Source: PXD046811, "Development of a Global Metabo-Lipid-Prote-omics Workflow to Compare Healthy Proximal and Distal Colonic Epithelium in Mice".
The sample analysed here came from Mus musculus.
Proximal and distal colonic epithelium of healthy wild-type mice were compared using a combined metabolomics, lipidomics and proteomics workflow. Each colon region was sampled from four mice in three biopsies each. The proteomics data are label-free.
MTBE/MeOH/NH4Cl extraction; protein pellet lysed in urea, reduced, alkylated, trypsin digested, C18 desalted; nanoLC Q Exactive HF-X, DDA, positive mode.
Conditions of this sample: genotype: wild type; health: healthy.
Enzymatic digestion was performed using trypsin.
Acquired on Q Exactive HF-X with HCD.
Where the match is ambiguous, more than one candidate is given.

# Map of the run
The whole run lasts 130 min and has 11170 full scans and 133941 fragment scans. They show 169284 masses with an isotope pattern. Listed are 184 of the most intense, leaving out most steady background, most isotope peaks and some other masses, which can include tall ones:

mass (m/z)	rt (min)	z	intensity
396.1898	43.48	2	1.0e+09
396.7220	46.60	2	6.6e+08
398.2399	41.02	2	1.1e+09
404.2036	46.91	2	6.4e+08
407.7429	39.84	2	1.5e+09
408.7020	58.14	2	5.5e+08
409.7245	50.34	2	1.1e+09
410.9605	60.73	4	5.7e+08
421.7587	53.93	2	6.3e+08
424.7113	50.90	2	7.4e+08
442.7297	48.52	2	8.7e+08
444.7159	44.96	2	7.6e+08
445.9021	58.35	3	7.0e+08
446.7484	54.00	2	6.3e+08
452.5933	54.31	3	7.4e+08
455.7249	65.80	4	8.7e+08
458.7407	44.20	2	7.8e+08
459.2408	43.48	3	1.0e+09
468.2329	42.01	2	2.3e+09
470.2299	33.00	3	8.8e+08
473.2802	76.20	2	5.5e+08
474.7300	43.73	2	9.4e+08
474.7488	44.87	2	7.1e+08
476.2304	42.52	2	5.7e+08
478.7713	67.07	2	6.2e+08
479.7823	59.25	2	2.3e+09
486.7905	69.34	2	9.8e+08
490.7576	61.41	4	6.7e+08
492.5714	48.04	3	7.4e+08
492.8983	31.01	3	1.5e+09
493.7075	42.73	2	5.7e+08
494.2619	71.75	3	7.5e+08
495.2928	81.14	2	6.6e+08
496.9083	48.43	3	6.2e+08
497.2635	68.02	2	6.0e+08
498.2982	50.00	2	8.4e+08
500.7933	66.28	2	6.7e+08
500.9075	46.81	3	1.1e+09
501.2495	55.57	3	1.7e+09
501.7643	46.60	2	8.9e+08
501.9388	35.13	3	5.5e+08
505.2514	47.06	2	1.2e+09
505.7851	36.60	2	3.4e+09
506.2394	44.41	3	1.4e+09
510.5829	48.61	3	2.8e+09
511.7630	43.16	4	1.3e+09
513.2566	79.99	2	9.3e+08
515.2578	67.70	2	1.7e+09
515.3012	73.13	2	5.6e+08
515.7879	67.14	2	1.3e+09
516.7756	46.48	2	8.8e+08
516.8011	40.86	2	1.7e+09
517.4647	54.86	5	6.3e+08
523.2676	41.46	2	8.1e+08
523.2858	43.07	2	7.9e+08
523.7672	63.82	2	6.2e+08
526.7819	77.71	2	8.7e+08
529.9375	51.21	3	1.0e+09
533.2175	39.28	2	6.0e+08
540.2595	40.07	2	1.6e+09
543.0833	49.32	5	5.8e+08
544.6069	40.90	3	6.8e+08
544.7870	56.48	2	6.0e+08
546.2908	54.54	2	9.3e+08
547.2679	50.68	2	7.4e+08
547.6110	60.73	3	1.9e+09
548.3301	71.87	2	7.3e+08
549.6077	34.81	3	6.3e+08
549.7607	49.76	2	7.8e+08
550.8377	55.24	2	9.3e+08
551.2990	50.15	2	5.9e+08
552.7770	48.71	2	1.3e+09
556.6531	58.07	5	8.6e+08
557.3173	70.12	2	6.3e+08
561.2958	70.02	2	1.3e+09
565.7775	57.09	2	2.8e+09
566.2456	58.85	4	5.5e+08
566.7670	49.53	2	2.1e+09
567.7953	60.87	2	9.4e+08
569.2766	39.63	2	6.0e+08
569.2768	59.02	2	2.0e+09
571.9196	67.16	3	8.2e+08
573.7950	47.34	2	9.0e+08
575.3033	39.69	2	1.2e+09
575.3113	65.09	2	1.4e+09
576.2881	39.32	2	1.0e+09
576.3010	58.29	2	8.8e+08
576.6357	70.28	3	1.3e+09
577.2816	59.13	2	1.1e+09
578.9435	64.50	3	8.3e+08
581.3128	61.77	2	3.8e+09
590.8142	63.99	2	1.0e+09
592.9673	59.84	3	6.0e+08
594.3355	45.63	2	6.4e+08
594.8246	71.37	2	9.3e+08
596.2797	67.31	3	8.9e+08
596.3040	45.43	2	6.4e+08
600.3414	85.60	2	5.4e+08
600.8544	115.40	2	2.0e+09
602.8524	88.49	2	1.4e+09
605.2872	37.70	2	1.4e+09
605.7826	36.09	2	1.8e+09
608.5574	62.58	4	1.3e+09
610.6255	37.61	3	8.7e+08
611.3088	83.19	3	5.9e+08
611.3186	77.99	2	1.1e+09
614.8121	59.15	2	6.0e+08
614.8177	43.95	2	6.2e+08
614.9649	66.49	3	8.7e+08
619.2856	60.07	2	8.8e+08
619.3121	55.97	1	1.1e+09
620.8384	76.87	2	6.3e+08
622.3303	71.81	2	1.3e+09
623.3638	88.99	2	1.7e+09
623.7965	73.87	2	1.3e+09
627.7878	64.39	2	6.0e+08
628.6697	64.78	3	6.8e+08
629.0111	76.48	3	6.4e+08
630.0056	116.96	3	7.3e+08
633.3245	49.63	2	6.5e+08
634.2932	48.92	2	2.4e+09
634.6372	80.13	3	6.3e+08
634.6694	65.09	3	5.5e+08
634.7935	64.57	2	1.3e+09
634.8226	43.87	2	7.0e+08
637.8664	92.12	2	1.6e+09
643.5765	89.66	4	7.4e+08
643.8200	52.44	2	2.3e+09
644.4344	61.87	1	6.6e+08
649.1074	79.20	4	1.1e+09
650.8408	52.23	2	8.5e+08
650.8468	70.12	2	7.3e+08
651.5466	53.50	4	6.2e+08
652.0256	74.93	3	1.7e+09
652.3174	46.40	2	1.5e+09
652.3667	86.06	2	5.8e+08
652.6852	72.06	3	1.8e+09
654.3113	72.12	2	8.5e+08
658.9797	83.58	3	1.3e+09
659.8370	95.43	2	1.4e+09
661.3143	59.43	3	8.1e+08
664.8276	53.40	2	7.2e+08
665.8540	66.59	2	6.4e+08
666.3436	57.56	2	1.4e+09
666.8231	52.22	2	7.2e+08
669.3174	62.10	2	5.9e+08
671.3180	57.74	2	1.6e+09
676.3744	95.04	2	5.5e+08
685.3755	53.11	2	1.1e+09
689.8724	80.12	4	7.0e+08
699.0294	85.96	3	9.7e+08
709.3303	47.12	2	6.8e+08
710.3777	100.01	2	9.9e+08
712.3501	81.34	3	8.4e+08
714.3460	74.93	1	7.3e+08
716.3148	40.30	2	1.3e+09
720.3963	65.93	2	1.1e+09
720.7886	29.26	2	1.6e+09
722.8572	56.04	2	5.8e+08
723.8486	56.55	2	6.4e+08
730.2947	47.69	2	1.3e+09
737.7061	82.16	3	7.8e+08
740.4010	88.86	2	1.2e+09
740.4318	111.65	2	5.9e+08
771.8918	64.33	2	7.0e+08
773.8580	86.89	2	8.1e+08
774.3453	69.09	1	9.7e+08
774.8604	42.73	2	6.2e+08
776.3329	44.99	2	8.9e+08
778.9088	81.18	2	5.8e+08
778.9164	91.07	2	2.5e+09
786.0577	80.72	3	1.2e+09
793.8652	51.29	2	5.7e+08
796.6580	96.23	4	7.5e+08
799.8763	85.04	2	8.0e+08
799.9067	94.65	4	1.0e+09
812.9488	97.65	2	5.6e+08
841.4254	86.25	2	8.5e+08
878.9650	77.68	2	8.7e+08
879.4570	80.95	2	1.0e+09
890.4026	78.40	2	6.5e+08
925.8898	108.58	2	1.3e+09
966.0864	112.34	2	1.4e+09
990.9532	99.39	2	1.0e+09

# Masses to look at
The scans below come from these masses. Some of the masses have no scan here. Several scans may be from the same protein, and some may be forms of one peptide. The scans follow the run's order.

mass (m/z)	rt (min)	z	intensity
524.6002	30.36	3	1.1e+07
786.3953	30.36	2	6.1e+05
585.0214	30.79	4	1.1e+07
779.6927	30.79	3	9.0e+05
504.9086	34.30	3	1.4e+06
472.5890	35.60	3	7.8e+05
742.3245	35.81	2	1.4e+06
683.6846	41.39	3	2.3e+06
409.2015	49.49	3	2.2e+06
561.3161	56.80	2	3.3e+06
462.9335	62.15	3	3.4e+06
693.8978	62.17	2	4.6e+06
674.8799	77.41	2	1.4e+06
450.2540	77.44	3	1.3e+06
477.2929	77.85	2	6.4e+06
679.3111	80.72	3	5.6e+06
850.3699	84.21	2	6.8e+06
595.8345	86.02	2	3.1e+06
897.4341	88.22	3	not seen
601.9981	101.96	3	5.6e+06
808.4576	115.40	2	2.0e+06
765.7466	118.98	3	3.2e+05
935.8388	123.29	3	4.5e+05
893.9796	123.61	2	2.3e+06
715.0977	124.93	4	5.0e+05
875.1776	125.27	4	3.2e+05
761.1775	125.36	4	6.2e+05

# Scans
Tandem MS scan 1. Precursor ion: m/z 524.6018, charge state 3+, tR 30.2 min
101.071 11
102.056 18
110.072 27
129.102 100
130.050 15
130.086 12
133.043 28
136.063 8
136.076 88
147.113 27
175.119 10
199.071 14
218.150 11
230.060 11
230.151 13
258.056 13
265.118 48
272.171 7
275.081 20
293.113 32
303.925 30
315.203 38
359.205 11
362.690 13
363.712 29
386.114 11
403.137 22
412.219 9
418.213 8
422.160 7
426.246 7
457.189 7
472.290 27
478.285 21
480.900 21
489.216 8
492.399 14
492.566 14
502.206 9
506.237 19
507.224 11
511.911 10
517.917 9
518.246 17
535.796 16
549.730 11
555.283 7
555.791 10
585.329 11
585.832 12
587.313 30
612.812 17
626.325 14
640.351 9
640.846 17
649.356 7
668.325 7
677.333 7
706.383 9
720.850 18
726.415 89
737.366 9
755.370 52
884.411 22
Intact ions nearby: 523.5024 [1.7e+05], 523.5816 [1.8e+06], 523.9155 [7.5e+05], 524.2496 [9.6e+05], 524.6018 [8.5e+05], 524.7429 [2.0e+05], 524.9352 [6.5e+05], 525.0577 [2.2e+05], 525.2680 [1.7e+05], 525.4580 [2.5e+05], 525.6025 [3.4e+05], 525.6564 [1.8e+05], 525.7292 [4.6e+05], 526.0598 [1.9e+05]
Shortlist: {"C(cam)NQVDTKPSQVPAK": "almost certain"}
Source protein: UPAR/Ly6 domain-containing protein (1810065E05Rik, Q9D8K1)
Annotated peaks:
y1: 147.113
y2: 218.150
y3: 315.203
y7: 726.415
y7++: 363.712
y9++: 478.285
y10++: 535.796
y11++: 585.329
y12++: 649.356
y13++: 706.383
b2: 275.081
b3: 403.137
b4: 502.206
y1-H2O: 129.102
y1-NH3: 130.086
y12-H2O++: 640.351
y12-NH3++: 640.846
b2-NH3: 258.056
b3-NH3: 386.114
b9-NH3++: 507.224
a1: 133.043
int PSQV: 412.219
immonium Q: 101.071
y11++ iso1: 585.832

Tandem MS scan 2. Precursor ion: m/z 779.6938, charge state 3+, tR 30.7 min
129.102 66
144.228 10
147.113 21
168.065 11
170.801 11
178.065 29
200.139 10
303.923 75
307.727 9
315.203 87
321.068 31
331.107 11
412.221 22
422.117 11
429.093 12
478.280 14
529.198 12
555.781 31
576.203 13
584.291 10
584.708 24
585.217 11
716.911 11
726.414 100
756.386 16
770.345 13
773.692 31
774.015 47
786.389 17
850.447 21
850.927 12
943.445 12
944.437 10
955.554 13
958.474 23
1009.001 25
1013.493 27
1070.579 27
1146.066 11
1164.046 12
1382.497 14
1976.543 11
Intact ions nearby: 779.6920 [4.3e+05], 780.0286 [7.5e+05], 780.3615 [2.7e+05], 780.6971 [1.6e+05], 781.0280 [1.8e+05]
Relative to scan 1, this peptide measures about 765.28 Da heavier. Recurring here: that scan's y1, y3, y7 and y9++.
Shortlist: {"C(cam)C(cam)TTDKC(cam)NQVDTKPSQVPAK": "almost certain"}
Source protein: UPAR/Ly6 domain-containing protein (1810065E05Rik, Q9D8K1)
Annotated peaks:
y1: 147.113
y3: 315.203
y7: 726.414
y9: 955.554
y9++: 478.280
y10: 1070.579
y14++: 786.389
y15++: 850.447
y17++: 958.474
y18++: 1009.001
b2: 321.068
b3: 422.117
b9++: 584.708
b11: 1382.497
y1-H2O: 129.102
y2-H2O: 200.139
b9-NH3++: 576.203
parent-H2O+++: 773.692
parent-NH3+++: 774.015
int PSQV: 412.221

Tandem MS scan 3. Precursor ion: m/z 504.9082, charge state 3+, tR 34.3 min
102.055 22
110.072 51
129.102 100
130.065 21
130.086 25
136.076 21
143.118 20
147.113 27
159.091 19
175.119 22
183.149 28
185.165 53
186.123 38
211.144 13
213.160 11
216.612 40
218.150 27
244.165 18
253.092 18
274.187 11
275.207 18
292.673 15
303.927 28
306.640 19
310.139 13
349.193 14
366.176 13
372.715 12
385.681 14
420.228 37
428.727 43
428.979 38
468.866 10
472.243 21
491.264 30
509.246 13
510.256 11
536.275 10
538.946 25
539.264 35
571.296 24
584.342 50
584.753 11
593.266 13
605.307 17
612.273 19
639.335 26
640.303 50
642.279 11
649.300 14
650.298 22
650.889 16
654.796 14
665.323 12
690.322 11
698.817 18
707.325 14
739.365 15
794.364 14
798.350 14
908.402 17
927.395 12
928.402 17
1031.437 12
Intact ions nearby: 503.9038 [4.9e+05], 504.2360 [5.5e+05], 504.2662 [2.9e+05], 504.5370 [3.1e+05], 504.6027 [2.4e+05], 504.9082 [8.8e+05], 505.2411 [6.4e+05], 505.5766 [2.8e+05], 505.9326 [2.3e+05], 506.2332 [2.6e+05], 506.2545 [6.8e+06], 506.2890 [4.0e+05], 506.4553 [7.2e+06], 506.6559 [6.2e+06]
Shortlist: {"VLDHAEENNAAMAK": "almost certain"}
Source protein: Uracil phosphoribosyltransferase homolog (Uprt, B1AVZ0)
Annotated peaks:
y1: 147.113
y2: 218.150
y3: 349.193
y4: 420.228
y5: 491.264
y6: 605.307
y11++: 593.266
y13++: 707.325
b2: 213.160
b5: 536.275
b6: 665.323
b7: 794.364
b8: 908.402
y1-H2O: 129.102
y1-NH3: 130.086
y10-NH3: 1031.437
y11-NH3++: 584.753
y12-NH3++: 642.279
y13-NH3++: 698.817
a2: 185.165
int LDH: 366.176
immonium E: 102.055
immonium H: 110.072

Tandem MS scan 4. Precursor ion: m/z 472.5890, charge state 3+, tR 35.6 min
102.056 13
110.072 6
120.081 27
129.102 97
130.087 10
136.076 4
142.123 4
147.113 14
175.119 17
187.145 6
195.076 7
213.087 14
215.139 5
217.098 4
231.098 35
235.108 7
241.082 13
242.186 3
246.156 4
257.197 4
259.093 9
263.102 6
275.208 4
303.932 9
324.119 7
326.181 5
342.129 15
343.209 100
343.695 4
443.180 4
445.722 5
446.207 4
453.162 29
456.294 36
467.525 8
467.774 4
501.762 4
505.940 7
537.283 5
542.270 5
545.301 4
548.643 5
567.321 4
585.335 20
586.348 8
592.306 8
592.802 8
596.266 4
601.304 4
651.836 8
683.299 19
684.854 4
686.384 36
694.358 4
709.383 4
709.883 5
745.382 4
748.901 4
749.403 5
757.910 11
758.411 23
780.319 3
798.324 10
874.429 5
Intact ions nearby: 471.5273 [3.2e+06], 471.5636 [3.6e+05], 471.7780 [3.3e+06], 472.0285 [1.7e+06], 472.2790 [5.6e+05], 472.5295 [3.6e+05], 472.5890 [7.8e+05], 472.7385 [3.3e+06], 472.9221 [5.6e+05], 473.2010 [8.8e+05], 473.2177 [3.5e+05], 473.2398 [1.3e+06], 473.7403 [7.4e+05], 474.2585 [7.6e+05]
Shortlist: {"LTQAKEEAEQIR": "highly likely"}
Source protein: Coiled-coil domain-containing protein 186 (Ccdc186, Q8C9S4)
Annotated peaks:
y1: 175.119
y4: 545.301
y6: 745.382
y7: 874.429
y8++: 501.762
y9++: 537.283
y10++: 601.304
y11++: 651.836
b2: 215.139
y10-H2O++: 592.306
y10-NH3++: 592.802
a2: 187.145
immonium E: 102.056

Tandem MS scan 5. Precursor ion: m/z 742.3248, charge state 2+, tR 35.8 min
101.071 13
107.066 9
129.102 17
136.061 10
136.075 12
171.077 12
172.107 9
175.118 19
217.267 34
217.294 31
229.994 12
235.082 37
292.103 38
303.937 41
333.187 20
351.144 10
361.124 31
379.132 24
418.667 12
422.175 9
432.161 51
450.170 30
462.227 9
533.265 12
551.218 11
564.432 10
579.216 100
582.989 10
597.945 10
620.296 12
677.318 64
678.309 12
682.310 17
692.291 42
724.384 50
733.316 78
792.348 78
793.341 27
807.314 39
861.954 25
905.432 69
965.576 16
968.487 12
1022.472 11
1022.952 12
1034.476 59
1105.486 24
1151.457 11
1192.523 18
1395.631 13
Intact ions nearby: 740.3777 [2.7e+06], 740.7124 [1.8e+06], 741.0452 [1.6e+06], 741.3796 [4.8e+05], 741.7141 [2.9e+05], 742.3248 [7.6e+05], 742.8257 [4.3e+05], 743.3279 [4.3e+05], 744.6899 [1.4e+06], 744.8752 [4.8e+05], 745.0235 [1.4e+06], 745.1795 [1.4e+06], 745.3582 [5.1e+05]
Shortlist: {"HN(-nh3)GSAELDGSAESAR": "more likely than not"}
Source protein: Plakophilin-3 (Pkp3, Q9QY23), if the peptide is right
Annotated peaks:
y1: 175.118
y3: 333.187
y4: 462.227
y5: 533.265
y6: 620.296
y7: 677.318
y8: 792.348
y9: 905.432
y10: 1034.476
y12: 1192.523
b2: 235.082
b3: 292.103
b4: 379.132
b5: 450.170
b6: 579.216
b7: 692.291
b8: 807.314
b12: 1151.457
b4-H2O: 361.124
b5-H2O: 432.161
a5: 422.175
a6: 551.218
parent-H2O++: 733.316

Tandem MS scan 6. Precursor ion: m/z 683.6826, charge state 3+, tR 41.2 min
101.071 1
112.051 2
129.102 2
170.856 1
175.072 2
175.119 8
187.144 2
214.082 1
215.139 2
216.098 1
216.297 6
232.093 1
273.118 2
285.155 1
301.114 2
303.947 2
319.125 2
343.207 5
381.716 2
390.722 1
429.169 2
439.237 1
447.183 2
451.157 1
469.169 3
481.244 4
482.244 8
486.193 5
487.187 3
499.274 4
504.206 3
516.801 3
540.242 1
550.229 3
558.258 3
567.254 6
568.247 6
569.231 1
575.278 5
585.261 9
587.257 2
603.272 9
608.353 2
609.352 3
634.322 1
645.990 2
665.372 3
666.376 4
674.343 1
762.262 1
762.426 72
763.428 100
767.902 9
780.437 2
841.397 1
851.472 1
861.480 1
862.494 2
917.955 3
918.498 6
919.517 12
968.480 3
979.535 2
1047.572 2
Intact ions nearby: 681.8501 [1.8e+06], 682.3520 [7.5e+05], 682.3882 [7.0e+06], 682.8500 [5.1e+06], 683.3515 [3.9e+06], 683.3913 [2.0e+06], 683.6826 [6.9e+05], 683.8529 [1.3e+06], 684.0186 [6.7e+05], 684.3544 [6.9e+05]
Shortlist: not identified
A peptide near this m/z would explain some peaks: SSGSQGVPGPPAPAR [z=2] - b2 175.072, y1 175.119, b3 232.093, b4 319.125, y3 343.207, b5 447.183, b6 504.206, b7 603.272, y6 608.353, y7 665.372, y8 762.426

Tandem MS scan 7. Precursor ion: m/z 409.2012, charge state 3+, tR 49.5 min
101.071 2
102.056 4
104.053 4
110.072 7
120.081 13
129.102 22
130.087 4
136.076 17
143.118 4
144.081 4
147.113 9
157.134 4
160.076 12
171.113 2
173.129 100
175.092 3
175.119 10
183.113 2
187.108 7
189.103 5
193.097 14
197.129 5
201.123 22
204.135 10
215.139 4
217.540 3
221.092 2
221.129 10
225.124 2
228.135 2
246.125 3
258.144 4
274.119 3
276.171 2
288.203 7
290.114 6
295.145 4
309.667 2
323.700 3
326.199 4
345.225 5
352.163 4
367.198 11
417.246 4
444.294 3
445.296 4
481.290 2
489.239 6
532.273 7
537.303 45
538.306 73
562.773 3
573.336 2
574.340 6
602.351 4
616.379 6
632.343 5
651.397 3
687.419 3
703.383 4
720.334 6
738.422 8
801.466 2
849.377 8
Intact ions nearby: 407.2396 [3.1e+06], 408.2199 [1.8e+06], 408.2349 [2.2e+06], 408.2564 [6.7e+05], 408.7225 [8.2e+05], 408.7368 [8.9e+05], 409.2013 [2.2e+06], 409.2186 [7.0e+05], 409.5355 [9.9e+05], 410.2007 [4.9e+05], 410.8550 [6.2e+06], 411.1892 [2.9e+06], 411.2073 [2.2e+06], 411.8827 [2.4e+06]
Shortlist: {"TFKEGMDELR": "highly likely"}
Source protein: Coiled-coil domain-containing protein 186 (Ccdc186, Q8C9S4)
Annotated peaks:
y1: 175.119
y2: 288.203
y3: 417.246
y4: 532.273
y6: 720.334
y7: 849.377
y8++: 489.239
y9++: 562.773
a2: 221.129
immonium E: 102.056
immonium M: 104.053
immonium F: 120.081

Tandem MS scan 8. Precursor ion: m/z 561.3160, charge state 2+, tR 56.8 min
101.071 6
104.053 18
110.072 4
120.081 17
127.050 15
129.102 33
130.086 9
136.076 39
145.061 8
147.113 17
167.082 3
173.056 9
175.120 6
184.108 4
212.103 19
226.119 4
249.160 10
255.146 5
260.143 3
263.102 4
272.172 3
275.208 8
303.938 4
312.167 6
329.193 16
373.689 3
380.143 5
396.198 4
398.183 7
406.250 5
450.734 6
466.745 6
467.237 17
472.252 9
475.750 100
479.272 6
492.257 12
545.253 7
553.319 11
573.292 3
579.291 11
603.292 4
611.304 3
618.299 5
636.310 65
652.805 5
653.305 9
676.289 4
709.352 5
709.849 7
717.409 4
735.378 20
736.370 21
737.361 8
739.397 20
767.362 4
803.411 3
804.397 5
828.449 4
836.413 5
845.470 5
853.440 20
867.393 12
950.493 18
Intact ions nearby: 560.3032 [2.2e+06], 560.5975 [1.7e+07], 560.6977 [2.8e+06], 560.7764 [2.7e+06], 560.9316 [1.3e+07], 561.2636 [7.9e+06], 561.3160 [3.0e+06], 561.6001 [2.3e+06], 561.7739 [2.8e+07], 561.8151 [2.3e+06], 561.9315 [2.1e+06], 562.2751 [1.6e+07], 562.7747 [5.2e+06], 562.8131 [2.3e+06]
Shortlist: {"YLQQELTVK": "highly likely"}
Source protein: Coiled-coil domain-containing protein 186 (Ccdc186, Q8C9S4)
Annotated peaks:
y1: 147.113
y6: 717.409
y7: 845.470
y1-H2O: 129.102
y1-NH3: 130.086
y7-NH3: 828.449
a2: 249.160
immonium Q: 101.071
immonium Y: 136.076
Likely co-fragmented peptide: GDPNWFMKK [z=2] - b2 173.056, y2 275.208, y3 406.250, y4 553.319, y5 739.397, y6 853.440, y7 950.493

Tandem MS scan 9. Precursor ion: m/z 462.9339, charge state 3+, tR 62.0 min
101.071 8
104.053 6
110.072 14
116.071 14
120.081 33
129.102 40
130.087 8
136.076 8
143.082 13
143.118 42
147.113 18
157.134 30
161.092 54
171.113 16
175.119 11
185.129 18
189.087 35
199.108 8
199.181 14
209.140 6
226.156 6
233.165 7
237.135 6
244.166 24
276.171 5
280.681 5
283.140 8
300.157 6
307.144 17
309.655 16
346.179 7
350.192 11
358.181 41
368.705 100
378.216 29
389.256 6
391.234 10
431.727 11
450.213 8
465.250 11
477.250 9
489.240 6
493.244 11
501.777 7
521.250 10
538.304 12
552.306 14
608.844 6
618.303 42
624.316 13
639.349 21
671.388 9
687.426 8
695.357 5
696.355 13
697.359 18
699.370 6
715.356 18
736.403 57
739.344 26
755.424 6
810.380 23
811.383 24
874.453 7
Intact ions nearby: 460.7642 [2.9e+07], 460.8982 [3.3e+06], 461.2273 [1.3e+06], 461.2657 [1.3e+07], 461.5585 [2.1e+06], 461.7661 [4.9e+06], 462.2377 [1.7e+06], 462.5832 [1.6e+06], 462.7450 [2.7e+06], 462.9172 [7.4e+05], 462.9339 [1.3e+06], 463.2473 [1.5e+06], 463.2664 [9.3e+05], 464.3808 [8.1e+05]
Shortlist: {"GILTKEDAELAVK": "highly likely"}
Source protein: 2-Hydroxyacid oxidase 2 (Hao2, Q9NYQ2)
Annotated peaks:
y1: 147.113
y8: 874.453
y9++: 501.777
y10++: 552.306
y11++: 608.844
b2: 171.113
y1-H2O: 129.102
y1-NH3: 130.087
a2: 143.118
Likely co-fragmented peptide: FKLPGQPPASMGR [z=3] - y1 175.119, b2 276.171, b3 389.256, y4 450.213, y5 521.250, y6 618.303, b6 671.388, y7 715.356

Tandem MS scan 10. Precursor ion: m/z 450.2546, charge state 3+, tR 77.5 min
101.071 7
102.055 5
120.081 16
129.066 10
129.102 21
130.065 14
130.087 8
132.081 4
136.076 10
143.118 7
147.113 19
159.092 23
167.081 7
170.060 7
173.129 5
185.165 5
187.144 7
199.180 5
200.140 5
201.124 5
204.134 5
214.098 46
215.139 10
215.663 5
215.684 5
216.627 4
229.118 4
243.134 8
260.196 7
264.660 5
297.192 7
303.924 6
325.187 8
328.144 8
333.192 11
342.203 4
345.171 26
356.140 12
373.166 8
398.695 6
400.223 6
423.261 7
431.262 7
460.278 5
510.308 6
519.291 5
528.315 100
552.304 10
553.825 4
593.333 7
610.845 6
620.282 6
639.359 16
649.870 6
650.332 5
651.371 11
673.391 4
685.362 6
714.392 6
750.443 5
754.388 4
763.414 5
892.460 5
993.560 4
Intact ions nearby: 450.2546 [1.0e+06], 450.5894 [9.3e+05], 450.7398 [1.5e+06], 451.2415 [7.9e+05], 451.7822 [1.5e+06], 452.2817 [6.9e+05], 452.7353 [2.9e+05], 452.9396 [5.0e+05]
Shortlist: {"AGNLDKVVEYLK": "almost certain"}
Source protein: Ankyrin-2 (Ank2, Q8C8R3)
Annotated peaks:
y1: 147.113
y2: 260.196
y3: 423.261
y4: 552.304
y5: 651.371
y6: 750.443
y8: 993.560
y9++: 553.825
y10++: 610.845
y11++: 639.359
b2: 129.066
y1-H2O: 129.102
y1-NH3: 130.087
y7-NH3++: 431.262
a2: 101.071
immonium E: 102.055
immonium Y: 136.076

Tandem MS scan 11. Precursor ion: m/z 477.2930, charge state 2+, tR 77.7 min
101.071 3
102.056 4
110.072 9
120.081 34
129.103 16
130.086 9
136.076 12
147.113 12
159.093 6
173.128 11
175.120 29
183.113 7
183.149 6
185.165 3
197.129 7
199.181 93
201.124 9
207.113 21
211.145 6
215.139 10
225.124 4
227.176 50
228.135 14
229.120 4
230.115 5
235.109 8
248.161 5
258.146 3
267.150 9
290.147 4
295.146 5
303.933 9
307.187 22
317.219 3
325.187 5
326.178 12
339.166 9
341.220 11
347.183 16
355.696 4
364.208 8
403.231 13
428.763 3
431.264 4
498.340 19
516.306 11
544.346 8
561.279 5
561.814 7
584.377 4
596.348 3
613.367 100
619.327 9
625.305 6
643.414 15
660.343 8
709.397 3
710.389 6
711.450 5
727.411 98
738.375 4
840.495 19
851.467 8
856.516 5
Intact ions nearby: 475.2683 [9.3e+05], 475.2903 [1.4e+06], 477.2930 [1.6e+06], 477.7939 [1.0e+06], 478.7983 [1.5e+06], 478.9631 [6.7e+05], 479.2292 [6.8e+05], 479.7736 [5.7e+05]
Shortlist: {"ILNPLLDR": "almost certain"}
Source protein: Plakophilin-3 (Pkp3, Q9QY23)
Annotated peaks:
y1: 175.120
y2: 290.147
y3: 403.231
y5: 613.367
y5++: 307.187
y6: 727.411
y6++: 364.208
y7: 840.495
b2: 227.176
b3: 341.220
y5-NH3: 596.348
y6-H2O: 709.397
y6-NH3: 710.389
y6-NH3++: 355.696
a2: 199.181
int PL-CO: 183.149
int LD-CO: 201.124
int PL: 211.145
int LN: 228.135
int LD: 229.120
int LNP: 325.187

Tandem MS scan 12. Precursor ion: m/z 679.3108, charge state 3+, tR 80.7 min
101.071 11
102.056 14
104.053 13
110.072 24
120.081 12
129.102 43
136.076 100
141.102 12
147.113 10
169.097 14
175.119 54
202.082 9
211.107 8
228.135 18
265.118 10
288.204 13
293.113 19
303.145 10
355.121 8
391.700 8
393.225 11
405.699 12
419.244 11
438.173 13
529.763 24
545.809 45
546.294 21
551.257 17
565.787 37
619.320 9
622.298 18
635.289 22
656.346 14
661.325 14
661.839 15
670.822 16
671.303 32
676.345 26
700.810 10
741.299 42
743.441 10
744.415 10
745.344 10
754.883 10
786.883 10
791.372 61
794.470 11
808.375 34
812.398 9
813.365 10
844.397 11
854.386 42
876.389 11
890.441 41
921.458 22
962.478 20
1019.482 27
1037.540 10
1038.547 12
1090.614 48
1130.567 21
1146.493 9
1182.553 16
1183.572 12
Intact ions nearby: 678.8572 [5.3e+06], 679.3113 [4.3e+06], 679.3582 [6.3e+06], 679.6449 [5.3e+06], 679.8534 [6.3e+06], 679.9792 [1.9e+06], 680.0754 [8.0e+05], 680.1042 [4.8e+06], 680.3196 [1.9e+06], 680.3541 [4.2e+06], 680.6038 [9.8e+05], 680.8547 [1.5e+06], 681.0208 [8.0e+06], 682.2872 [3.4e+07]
Shortlist: {"GHC(cam)VTGEIYEVDEQMLR": "almost certain"}
Source protein: Gamma-glutamylaminecyclotransferase (Ggact, Q923B0)
Annotated peaks:
y1: 175.119
y2: 288.204
y3: 419.244
y5: 676.345
y6: 791.372
y7: 890.441
y8: 1019.482
y9: 1182.553
b3: 355.121
b7: 741.299
b8: 854.386
b10: 1146.493
immonium Q: 101.071
immonium E: 102.056
immonium M: 104.053
immonium H: 110.072
immonium Y: 136.076

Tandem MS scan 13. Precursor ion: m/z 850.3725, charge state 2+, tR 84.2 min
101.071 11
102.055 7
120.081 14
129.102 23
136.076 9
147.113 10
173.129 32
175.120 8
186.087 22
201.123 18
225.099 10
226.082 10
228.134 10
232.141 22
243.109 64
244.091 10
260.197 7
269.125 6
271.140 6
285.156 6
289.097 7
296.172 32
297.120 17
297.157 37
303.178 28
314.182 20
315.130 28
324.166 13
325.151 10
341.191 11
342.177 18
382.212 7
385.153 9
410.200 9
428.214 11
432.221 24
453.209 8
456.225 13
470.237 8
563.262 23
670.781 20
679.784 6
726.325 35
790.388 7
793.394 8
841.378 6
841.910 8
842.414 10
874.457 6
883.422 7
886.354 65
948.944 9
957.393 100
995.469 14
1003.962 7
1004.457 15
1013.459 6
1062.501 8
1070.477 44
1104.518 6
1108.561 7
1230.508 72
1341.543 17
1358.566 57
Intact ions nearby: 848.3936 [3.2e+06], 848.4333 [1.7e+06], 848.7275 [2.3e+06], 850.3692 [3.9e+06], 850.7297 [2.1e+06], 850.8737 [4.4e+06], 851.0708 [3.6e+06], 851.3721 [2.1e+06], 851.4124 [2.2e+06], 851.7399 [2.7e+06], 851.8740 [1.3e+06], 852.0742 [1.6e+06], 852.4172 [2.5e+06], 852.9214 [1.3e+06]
Shortlist: {"ANGVQC(cam)LAC(cam)YMEAGR": "almost certain"}
Source protein: UPAR/Ly6 domain-containing protein (1810065E05Rik, Q9D8K1)
Annotated peaks:
y1: 175.120
y2: 232.141
y3: 303.178
y4: 432.221
y5: 563.262
y6: 726.325
y7: 886.354
y8: 957.393
y9: 1070.477
y10: 1230.508
y11: 1358.566
y11++: 679.784
b2: 186.087
b3: 243.109
b4: 342.177
b5: 470.237
y11-NH3: 1341.543
y11-H2O++: 670.781
b3-H2O: 225.099
b3-NH3: 226.082
b4-H2O: 324.166
b4-NH3: 325.151
b5-NH3: 453.209
a4: 314.182
int VQ: 228.134
int NGV: 271.140
int GVQ: 285.156
int QC(cam): 289.097
immonium Q: 101.071
immonium E: 102.055
immonium Y: 136.076

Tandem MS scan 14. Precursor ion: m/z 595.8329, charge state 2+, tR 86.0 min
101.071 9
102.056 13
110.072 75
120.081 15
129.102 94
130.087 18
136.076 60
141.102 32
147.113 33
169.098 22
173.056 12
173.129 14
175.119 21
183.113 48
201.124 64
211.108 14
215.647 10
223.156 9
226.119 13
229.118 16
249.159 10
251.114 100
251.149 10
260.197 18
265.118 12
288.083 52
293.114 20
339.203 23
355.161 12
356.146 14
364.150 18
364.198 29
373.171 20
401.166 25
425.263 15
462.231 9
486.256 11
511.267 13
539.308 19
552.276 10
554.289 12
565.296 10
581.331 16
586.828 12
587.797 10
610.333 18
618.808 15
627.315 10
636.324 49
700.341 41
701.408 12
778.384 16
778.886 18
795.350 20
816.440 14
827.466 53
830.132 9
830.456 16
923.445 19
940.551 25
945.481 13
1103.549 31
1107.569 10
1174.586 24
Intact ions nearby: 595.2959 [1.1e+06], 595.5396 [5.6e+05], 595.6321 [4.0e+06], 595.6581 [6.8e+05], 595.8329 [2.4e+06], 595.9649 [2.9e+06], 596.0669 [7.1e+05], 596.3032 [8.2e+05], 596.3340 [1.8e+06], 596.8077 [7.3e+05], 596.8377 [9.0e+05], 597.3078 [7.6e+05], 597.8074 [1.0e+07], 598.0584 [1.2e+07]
Shortlist: {"(ac)-AHIFVYGTLK": "almost certain"}
Source protein: Gamma-glutamylaminecyclotransferase (Ggact, Q923B0)
Annotated peaks:
y1: 147.113
y2: 260.197
y5: 581.331
y7: 827.466
y8: 940.551
y9++: 539.308
b2: 251.114
b3: 364.198
b4: 511.267
b5: 610.333
y1-H2O: 129.102
y1-NH3: 130.087
parent-H2O++: 586.828
immonium H: 110.072
immonium F: 120.081
immonium Y: 136.076
Likely co-fragmented peptide: GDDLLPAGTEDYIHIR [z=3] - b2 173.056, y1 175.119, b3 288.083, b4 401.166, y3 425.263, y5 701.408, y6 816.440, y7 945.481, y9 1103.549, y10 1174.586

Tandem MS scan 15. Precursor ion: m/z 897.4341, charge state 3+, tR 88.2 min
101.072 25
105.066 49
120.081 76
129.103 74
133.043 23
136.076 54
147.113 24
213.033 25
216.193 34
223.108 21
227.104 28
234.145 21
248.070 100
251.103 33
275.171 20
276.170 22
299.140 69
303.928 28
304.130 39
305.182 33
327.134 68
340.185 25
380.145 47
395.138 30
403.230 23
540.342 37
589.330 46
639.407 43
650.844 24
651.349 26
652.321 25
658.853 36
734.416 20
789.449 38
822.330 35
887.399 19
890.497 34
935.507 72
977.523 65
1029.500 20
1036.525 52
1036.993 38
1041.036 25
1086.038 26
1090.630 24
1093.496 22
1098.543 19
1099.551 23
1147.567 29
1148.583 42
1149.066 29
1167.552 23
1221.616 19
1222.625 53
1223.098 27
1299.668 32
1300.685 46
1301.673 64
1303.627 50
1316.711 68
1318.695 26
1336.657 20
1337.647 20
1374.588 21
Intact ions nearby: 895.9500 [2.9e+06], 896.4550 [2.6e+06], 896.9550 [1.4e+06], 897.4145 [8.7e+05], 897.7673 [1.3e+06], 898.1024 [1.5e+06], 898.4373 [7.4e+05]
Shortlist: {"SC(cam)FSQTQEFKMPELSTSLSVQQK": "almost certain"}
Source protein: UPAR/Ly6 domain-containing protein (1810065E05Rik, Q9D8K1)
Annotated peaks:
y1: 147.113
y2: 275.171
y3: 403.230
y5: 589.330
y7: 789.449
y8: 890.497
y9: 977.523
y10: 1090.630
y12: 1316.711
y12++: 658.853
y18++: 1041.036
y20++: 1148.583
b2: 248.070
b3: 395.138
b11: 1374.588
y1-H2O: 129.103
y12-NH3: 1299.668
int PEL: 340.185
immonium Q: 101.072
immonium F: 120.081
immonium C(cam): 133.043

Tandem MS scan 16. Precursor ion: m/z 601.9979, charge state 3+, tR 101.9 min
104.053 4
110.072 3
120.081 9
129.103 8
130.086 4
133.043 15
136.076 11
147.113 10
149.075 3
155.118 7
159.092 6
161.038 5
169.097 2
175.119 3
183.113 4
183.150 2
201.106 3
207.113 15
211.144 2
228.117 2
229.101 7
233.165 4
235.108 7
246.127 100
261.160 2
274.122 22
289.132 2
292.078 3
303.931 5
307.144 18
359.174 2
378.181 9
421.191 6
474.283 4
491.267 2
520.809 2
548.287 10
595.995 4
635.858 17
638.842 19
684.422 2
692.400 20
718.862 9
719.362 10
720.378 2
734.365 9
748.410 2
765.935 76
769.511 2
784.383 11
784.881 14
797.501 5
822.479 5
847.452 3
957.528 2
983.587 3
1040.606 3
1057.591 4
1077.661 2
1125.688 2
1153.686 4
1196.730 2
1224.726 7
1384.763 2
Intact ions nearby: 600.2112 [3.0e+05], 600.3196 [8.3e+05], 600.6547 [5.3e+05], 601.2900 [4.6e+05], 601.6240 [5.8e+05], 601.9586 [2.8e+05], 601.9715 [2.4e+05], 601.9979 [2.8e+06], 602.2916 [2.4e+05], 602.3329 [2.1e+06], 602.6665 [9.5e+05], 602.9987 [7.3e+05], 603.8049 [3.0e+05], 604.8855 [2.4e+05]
Shortlist: {"C(cam)IFLGRPIIWGLAC(cam)K": "almost certain"}
Source protein: 2-Hydroxyacid oxidase 2 (Hao2, Q9NYQ2)
Annotated peaks:
y1: 147.113
y2: 307.144
y3: 378.181
y4: 491.267
y5: 548.287
y6: 734.365
y7: 847.452
y9: 1057.591
y11++: 635.858
y12++: 692.400
y13++: 765.935
y14++: 822.479
b2: 274.122
b3: 421.191
b8: 957.528
y1-H2O: 129.103
y1-NH3: 130.086
y2-H2O: 289.132
y6-NH3++: 359.174
a1: 133.043
a2: 246.127
parent-H2O+++: 595.995
int PI-CO: 183.150
int PI: 211.144
int IF-CO: 233.165
int IF: 261.160
int FLGR: 474.283
immonium F: 120.081
immonium W: 159.092

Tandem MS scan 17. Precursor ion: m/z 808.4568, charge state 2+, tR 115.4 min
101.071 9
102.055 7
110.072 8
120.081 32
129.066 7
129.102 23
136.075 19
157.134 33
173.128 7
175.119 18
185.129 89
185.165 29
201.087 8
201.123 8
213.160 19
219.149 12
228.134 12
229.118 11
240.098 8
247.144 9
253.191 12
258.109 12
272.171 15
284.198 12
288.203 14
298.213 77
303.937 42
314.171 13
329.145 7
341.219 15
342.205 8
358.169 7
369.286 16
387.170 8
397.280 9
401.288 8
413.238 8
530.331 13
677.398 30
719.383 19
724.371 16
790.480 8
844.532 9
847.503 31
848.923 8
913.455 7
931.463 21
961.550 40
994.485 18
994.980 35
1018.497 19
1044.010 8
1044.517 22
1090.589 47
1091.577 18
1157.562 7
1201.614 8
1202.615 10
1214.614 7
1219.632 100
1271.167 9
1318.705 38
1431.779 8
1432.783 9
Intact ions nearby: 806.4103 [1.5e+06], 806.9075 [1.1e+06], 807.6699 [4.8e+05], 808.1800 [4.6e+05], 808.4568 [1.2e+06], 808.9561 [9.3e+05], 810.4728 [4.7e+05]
Shortlist: {"LALVEENGIFELLR": "almost certain"}
Source protein: Plakophilin-3 (Pkp3, Q9QY23)
Annotated peaks:
y1: 175.119
y2: 288.203
y3: 401.288
y4: 530.331
y5: 677.398
y6: 790.480
y7: 847.503
y8: 961.550
y9: 1090.589
y10: 1219.632
y11: 1318.705
y12: 1431.779
b2: 185.129
b3: 298.213
b4: 397.280
y10-H2O: 1201.614
y10-NH3: 1202.615
a2: 157.134
a4: 369.286
int LV-CO: 185.165
int VE-CO: 201.123
int LV: 213.160
int VE: 229.118
int ALV: 284.198
int LVE: 342.205
int ALVE: 413.238
immonium E: 102.055
immonium F: 120.081
y12 iso1: 1432.783

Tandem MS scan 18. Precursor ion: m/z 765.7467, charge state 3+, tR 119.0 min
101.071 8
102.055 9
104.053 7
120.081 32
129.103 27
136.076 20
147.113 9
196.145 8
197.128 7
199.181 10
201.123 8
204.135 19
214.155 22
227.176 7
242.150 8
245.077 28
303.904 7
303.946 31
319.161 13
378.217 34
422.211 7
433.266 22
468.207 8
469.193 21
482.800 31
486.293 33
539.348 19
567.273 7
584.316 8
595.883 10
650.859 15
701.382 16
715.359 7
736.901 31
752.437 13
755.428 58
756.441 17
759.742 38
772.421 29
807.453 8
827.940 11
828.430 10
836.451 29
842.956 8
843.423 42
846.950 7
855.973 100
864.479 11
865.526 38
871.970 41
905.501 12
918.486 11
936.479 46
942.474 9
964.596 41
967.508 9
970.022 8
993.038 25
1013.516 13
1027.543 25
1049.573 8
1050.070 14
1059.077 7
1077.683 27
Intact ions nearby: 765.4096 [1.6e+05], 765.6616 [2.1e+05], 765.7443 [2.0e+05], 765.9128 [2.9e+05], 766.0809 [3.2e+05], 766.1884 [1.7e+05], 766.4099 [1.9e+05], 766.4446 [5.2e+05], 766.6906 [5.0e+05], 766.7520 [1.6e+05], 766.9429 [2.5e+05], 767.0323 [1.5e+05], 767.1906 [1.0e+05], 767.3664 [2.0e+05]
Shortlist: {"QLDEVPASIDALREVVAAVN(deam)GK": "highly likely"}
Source protein: 2-Hydroxyacid oxidase 2 (Hao2, Q9NYQ2)
Annotated peaks:
y1: 147.113
y2: 204.135
y3: 319.161
y16++: 807.453
y17++: 855.973
y18++: 905.501
y19++: 970.022
y20++: 1027.543
b2: 242.150
y1-H2O: 129.103
b4-H2O: 468.207
b4-NH3: 469.193
b5-H2O: 567.273
a1: 101.071
a2: 214.155
parent-H2O+++: 759.742
immonium E: 102.055

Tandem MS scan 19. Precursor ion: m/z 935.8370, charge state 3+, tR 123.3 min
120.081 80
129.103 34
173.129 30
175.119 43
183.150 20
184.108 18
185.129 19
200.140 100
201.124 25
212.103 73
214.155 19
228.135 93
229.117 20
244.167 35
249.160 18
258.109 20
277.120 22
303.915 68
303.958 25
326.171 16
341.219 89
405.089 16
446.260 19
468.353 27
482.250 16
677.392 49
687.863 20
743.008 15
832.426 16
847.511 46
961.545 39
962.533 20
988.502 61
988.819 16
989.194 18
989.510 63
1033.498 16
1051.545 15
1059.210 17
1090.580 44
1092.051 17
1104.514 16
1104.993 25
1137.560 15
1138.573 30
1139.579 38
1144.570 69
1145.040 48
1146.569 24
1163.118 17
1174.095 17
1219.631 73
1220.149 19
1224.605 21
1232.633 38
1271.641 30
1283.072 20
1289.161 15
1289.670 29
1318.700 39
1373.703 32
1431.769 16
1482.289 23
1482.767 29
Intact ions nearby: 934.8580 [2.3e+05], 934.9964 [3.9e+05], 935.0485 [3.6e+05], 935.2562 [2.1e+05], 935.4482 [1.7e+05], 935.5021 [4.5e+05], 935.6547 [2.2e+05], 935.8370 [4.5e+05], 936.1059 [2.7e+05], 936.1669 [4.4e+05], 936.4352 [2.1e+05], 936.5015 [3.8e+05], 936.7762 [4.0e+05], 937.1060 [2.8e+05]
Shortlist: {"NLIYDNVDNKLALVEENGIFELLR as its M+1 isotope": "highly likely"}
Source protein: Plakophilin-3 (Pkp3, Q9QY23)
Annotated peaks:
y1: 175.119
y5: 677.392
y7: 847.511
y8: 961.545
y9: 1090.580
y10: 1219.631
y11: 1318.700
y12: 1431.769
y21++: 1232.633
y22++: 1289.161
b2: 228.135
b3: 341.219
b7: 832.426
b12: 1373.703
a2: 200.140
immonium F: 120.081
y22++ iso1: 1289.670

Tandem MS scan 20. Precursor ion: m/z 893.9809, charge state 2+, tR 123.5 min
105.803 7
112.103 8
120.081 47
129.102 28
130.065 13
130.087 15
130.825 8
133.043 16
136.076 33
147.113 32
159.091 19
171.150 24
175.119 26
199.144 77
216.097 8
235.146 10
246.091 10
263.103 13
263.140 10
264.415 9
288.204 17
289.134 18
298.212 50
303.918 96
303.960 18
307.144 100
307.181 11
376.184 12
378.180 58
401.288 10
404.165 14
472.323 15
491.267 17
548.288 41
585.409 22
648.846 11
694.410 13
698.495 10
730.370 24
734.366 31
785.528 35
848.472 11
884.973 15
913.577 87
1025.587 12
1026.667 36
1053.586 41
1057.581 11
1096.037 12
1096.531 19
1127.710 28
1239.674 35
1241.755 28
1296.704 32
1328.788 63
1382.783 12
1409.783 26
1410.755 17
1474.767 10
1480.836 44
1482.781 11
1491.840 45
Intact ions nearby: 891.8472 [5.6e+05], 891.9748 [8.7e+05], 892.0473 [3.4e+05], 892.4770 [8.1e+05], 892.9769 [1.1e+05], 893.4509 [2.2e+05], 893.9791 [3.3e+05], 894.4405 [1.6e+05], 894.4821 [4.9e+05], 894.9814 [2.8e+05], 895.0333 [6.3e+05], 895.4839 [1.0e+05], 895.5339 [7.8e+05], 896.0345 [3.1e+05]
Compared with scan 16, this peptide measures about 17.02 Da lighter. Recurring here: scan 16's y1, y2, y3, y4, y5, y6 and y9. Shifted by that mass: scan 16's b3 to 404.165.
Shortlist: {"C(pyrocam)IFLGRPIIWGLAC(cam)K": "more likely than not"}
Source protein: 2-Hydroxyacid oxidase 2 (Hao2, Q9NYQ2), if the peptide is right
Annotated peaks:
y1: 147.113
y2: 307.144
y3: 378.180
y4: 491.267
y5: 548.288
y6: 734.366
y9: 1057.581
b3: 404.165
b6: 730.370
b9: 1053.586
b10: 1239.674
b11: 1296.704
b11++: 648.846
b12: 1409.783
b13: 1480.836
y1-H2O: 129.102
y1-NH3: 130.087
y2-H2O: 289.134
parent-H2O++: 884.973
immonium F: 120.081
immonium C(cam): 133.043
immonium W: 159.091

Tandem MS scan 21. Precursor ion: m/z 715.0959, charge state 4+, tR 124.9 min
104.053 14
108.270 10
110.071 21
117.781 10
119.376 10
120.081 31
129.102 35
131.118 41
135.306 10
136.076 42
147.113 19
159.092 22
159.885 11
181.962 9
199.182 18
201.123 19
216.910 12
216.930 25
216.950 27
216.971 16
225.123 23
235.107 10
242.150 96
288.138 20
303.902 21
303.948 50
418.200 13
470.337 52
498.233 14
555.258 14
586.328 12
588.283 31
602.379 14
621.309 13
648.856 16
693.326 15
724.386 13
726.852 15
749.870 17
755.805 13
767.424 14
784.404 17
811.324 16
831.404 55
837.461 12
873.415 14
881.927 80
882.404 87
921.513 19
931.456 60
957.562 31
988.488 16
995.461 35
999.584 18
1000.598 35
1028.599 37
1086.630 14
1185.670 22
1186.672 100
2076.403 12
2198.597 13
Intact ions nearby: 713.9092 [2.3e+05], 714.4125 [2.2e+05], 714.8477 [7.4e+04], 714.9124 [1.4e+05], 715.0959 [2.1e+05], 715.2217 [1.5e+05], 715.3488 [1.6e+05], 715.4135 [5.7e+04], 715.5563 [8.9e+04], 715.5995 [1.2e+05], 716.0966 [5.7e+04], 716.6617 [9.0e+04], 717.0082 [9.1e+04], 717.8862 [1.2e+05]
Shortlist: {"EC(cam)HGLVDALVTYINHALDVGKC(cam)EDK as its M+1 isotope": "highly likely"}
Source protein: Plakophilin-3 (Pkp3, Q9QY23)
Annotated peaks:
y1: 147.113
y7++: 418.200
y12++: 693.326
y13++: 749.870
y14++: 831.404
y15++: 881.927
y15+++: 588.283
y16++: 931.456
y16+++: 621.309
b9: 995.461
b9++: 498.233
y1-H2O: 129.102
y15-NH3++: 873.415
immonium H: 110.071
immonium Y: 136.076

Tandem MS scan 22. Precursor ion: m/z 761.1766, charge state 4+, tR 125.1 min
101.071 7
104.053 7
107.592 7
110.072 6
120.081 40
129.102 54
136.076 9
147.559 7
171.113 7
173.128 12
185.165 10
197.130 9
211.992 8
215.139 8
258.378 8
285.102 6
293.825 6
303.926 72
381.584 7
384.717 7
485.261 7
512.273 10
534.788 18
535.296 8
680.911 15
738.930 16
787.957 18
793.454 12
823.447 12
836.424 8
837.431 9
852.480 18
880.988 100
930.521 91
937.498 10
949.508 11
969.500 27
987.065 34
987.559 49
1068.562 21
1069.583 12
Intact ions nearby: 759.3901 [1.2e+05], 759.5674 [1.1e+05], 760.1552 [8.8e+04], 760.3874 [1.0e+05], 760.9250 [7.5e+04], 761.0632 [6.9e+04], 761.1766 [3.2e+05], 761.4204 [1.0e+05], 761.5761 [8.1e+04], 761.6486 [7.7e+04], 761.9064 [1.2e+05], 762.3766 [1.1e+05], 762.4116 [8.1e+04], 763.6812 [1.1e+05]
Shortlist: no peptide assigned

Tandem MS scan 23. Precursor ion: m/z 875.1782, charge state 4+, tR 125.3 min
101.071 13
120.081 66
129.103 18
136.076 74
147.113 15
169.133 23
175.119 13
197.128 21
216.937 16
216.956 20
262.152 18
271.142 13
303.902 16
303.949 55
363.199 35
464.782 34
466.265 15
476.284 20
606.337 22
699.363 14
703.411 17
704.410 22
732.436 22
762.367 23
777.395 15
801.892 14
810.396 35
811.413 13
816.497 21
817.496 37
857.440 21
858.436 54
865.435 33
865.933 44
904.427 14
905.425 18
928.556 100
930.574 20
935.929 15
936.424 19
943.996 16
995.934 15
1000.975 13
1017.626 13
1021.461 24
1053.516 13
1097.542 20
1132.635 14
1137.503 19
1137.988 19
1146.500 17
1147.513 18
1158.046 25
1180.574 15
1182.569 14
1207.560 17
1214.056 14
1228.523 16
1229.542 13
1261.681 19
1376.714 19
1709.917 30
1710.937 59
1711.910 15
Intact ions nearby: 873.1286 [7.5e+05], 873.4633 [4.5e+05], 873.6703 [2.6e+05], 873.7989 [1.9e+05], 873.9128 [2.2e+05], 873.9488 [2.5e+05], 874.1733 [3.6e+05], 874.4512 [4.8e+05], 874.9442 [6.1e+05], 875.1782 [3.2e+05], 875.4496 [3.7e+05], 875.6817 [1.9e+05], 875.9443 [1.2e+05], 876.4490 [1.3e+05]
Shortlist: {"TC(cam)EWIHDSSLSASC(cam)KEVVDSYLPVILDMIK as its M+2 isotope": "about even"}
Source protein: Prosaposin (Psap, Q61207), if the peptide is right
Annotated peaks:
y1: 147.113
y6: 732.436
y8: 928.556
y8++: 464.782
b10: 1229.542
b17++: 995.934
b20++: 1146.500
y1-H2O: 129.103
b20-H2O++: 1137.503
b20-NH3++: 1137.988
immonium Y: 136.076

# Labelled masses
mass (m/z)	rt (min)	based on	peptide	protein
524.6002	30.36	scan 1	C(cam)NQVDTKPSQVPAK	UPAR/Ly6 domain-containing protein (Q9D8K1)
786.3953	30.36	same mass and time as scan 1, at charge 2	C(cam)NQVDTKPSQVPAK	UPAR/Ly6 domain-containing protein (Q9D8K1)
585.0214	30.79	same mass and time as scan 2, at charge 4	C(cam)C(cam)TTDKC(cam)NQVDTKPSQVPAK	UPAR/Ly6 domain-containing protein (Q9D8K1)
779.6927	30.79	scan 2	C(cam)C(cam)TTDKC(cam)NQVDTKPSQVPAK	UPAR/Ly6 domain-containing protein (Q9D8K1)
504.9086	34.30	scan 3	VLDHAEENNAAMAK	Uprt
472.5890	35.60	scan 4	LTQAKEEAEQIR	Ccdc186
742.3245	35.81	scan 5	HN(-nh3)GSAELDGSAESAR (uncertain)	Pkp3, if the peptide is right
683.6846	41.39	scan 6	unknown	-
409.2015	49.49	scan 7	TFKEGMDELR	Ccdc186
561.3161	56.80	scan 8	YLQQELTVK	Ccdc186
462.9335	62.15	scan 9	GILTKEDAELAVK	Hao2
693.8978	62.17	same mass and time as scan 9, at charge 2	GILTKEDAELAVK	Hao2
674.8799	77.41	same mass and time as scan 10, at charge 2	AGNLDKVVEYLK	Ank2
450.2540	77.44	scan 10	AGNLDKVVEYLK	Ank2
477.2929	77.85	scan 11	ILNPLLDR	Pkp3
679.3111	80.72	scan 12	GHC(cam)VTGEIYEVDEQMLR	Ggact
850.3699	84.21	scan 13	ANGVQC(cam)LAC(cam)YMEAGR	UPAR/Ly6 domain-containing protein (Q9D8K1)
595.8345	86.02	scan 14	(ac)-AHIFVYGTLK	Ggact
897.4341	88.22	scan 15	SC(cam)FSQTQEFKMPELSTSLSVQQK	UPAR/Ly6 domain-containing protein (Q9D8K1)
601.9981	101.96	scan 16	C(cam)IFLGRPIIWGLAC(cam)K	Hao2
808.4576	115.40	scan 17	LALVEENGIFELLR	Pkp3
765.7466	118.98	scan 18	QLDEVPASIDALREVVAAVN(deam)GK	Hao2
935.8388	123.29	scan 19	NLIYDNVDNKLALVEENGIFELLR as its M+1 isotope	Pkp3
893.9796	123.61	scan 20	C(pyrocam)IFLGRPIIWGLAC(cam)K (uncertain)	Hao2, if the peptide is right
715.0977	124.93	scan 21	EC(cam)HGLVDALVTYINHALDVGKC(cam)EDK as its M+1 isotope	Pkp3
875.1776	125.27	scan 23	TC(cam)EWIHDSSLSASC(cam)KEVVDSYLPVILDMIK as its M+2 isotope (uncertain)	Psap, if the peptide is right
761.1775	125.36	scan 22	unknown	-

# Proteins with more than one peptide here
- Scans 1, 2, 13 and 15: 4 peptides of UPAR/Ly6 domain-containing protein (1810065E05Rik, Q9D8K1). These scans cover residues 50-72 and 100-134 of its 235 residues.
- Scans 4, 7 and 8: 3 peptides of Coiled-coil domain-containing protein 186 (Ccdc186, Q8C9S4). These scans cover residues 221-229, 439-450 and 509-518 of its 917 residues.
- Scans 9, 16 and 18: 3 peptides of 2-Hydroxyacid oxidase 2 (Hao2, Q9NYQ2). These scans cover residues 225-237, 252-273 and 298-312 of its 353 residues. Scan 20 may belong here too.
- Scans 11, 17, 19 and 21: 4 peptides of Plakophilin-3 (Pkp3, Q9QY23). These scans cover residues 387-410, 498-522 and 656-663 of its 797 residues. Scan 5 may belong here too.
- Scans 12 and 14: 2 peptides of Gamma-glutamylaminecyclotransferase (Ggact, Q923B0). These scans cover residues 2-11 and 60-76 of its 149 residues.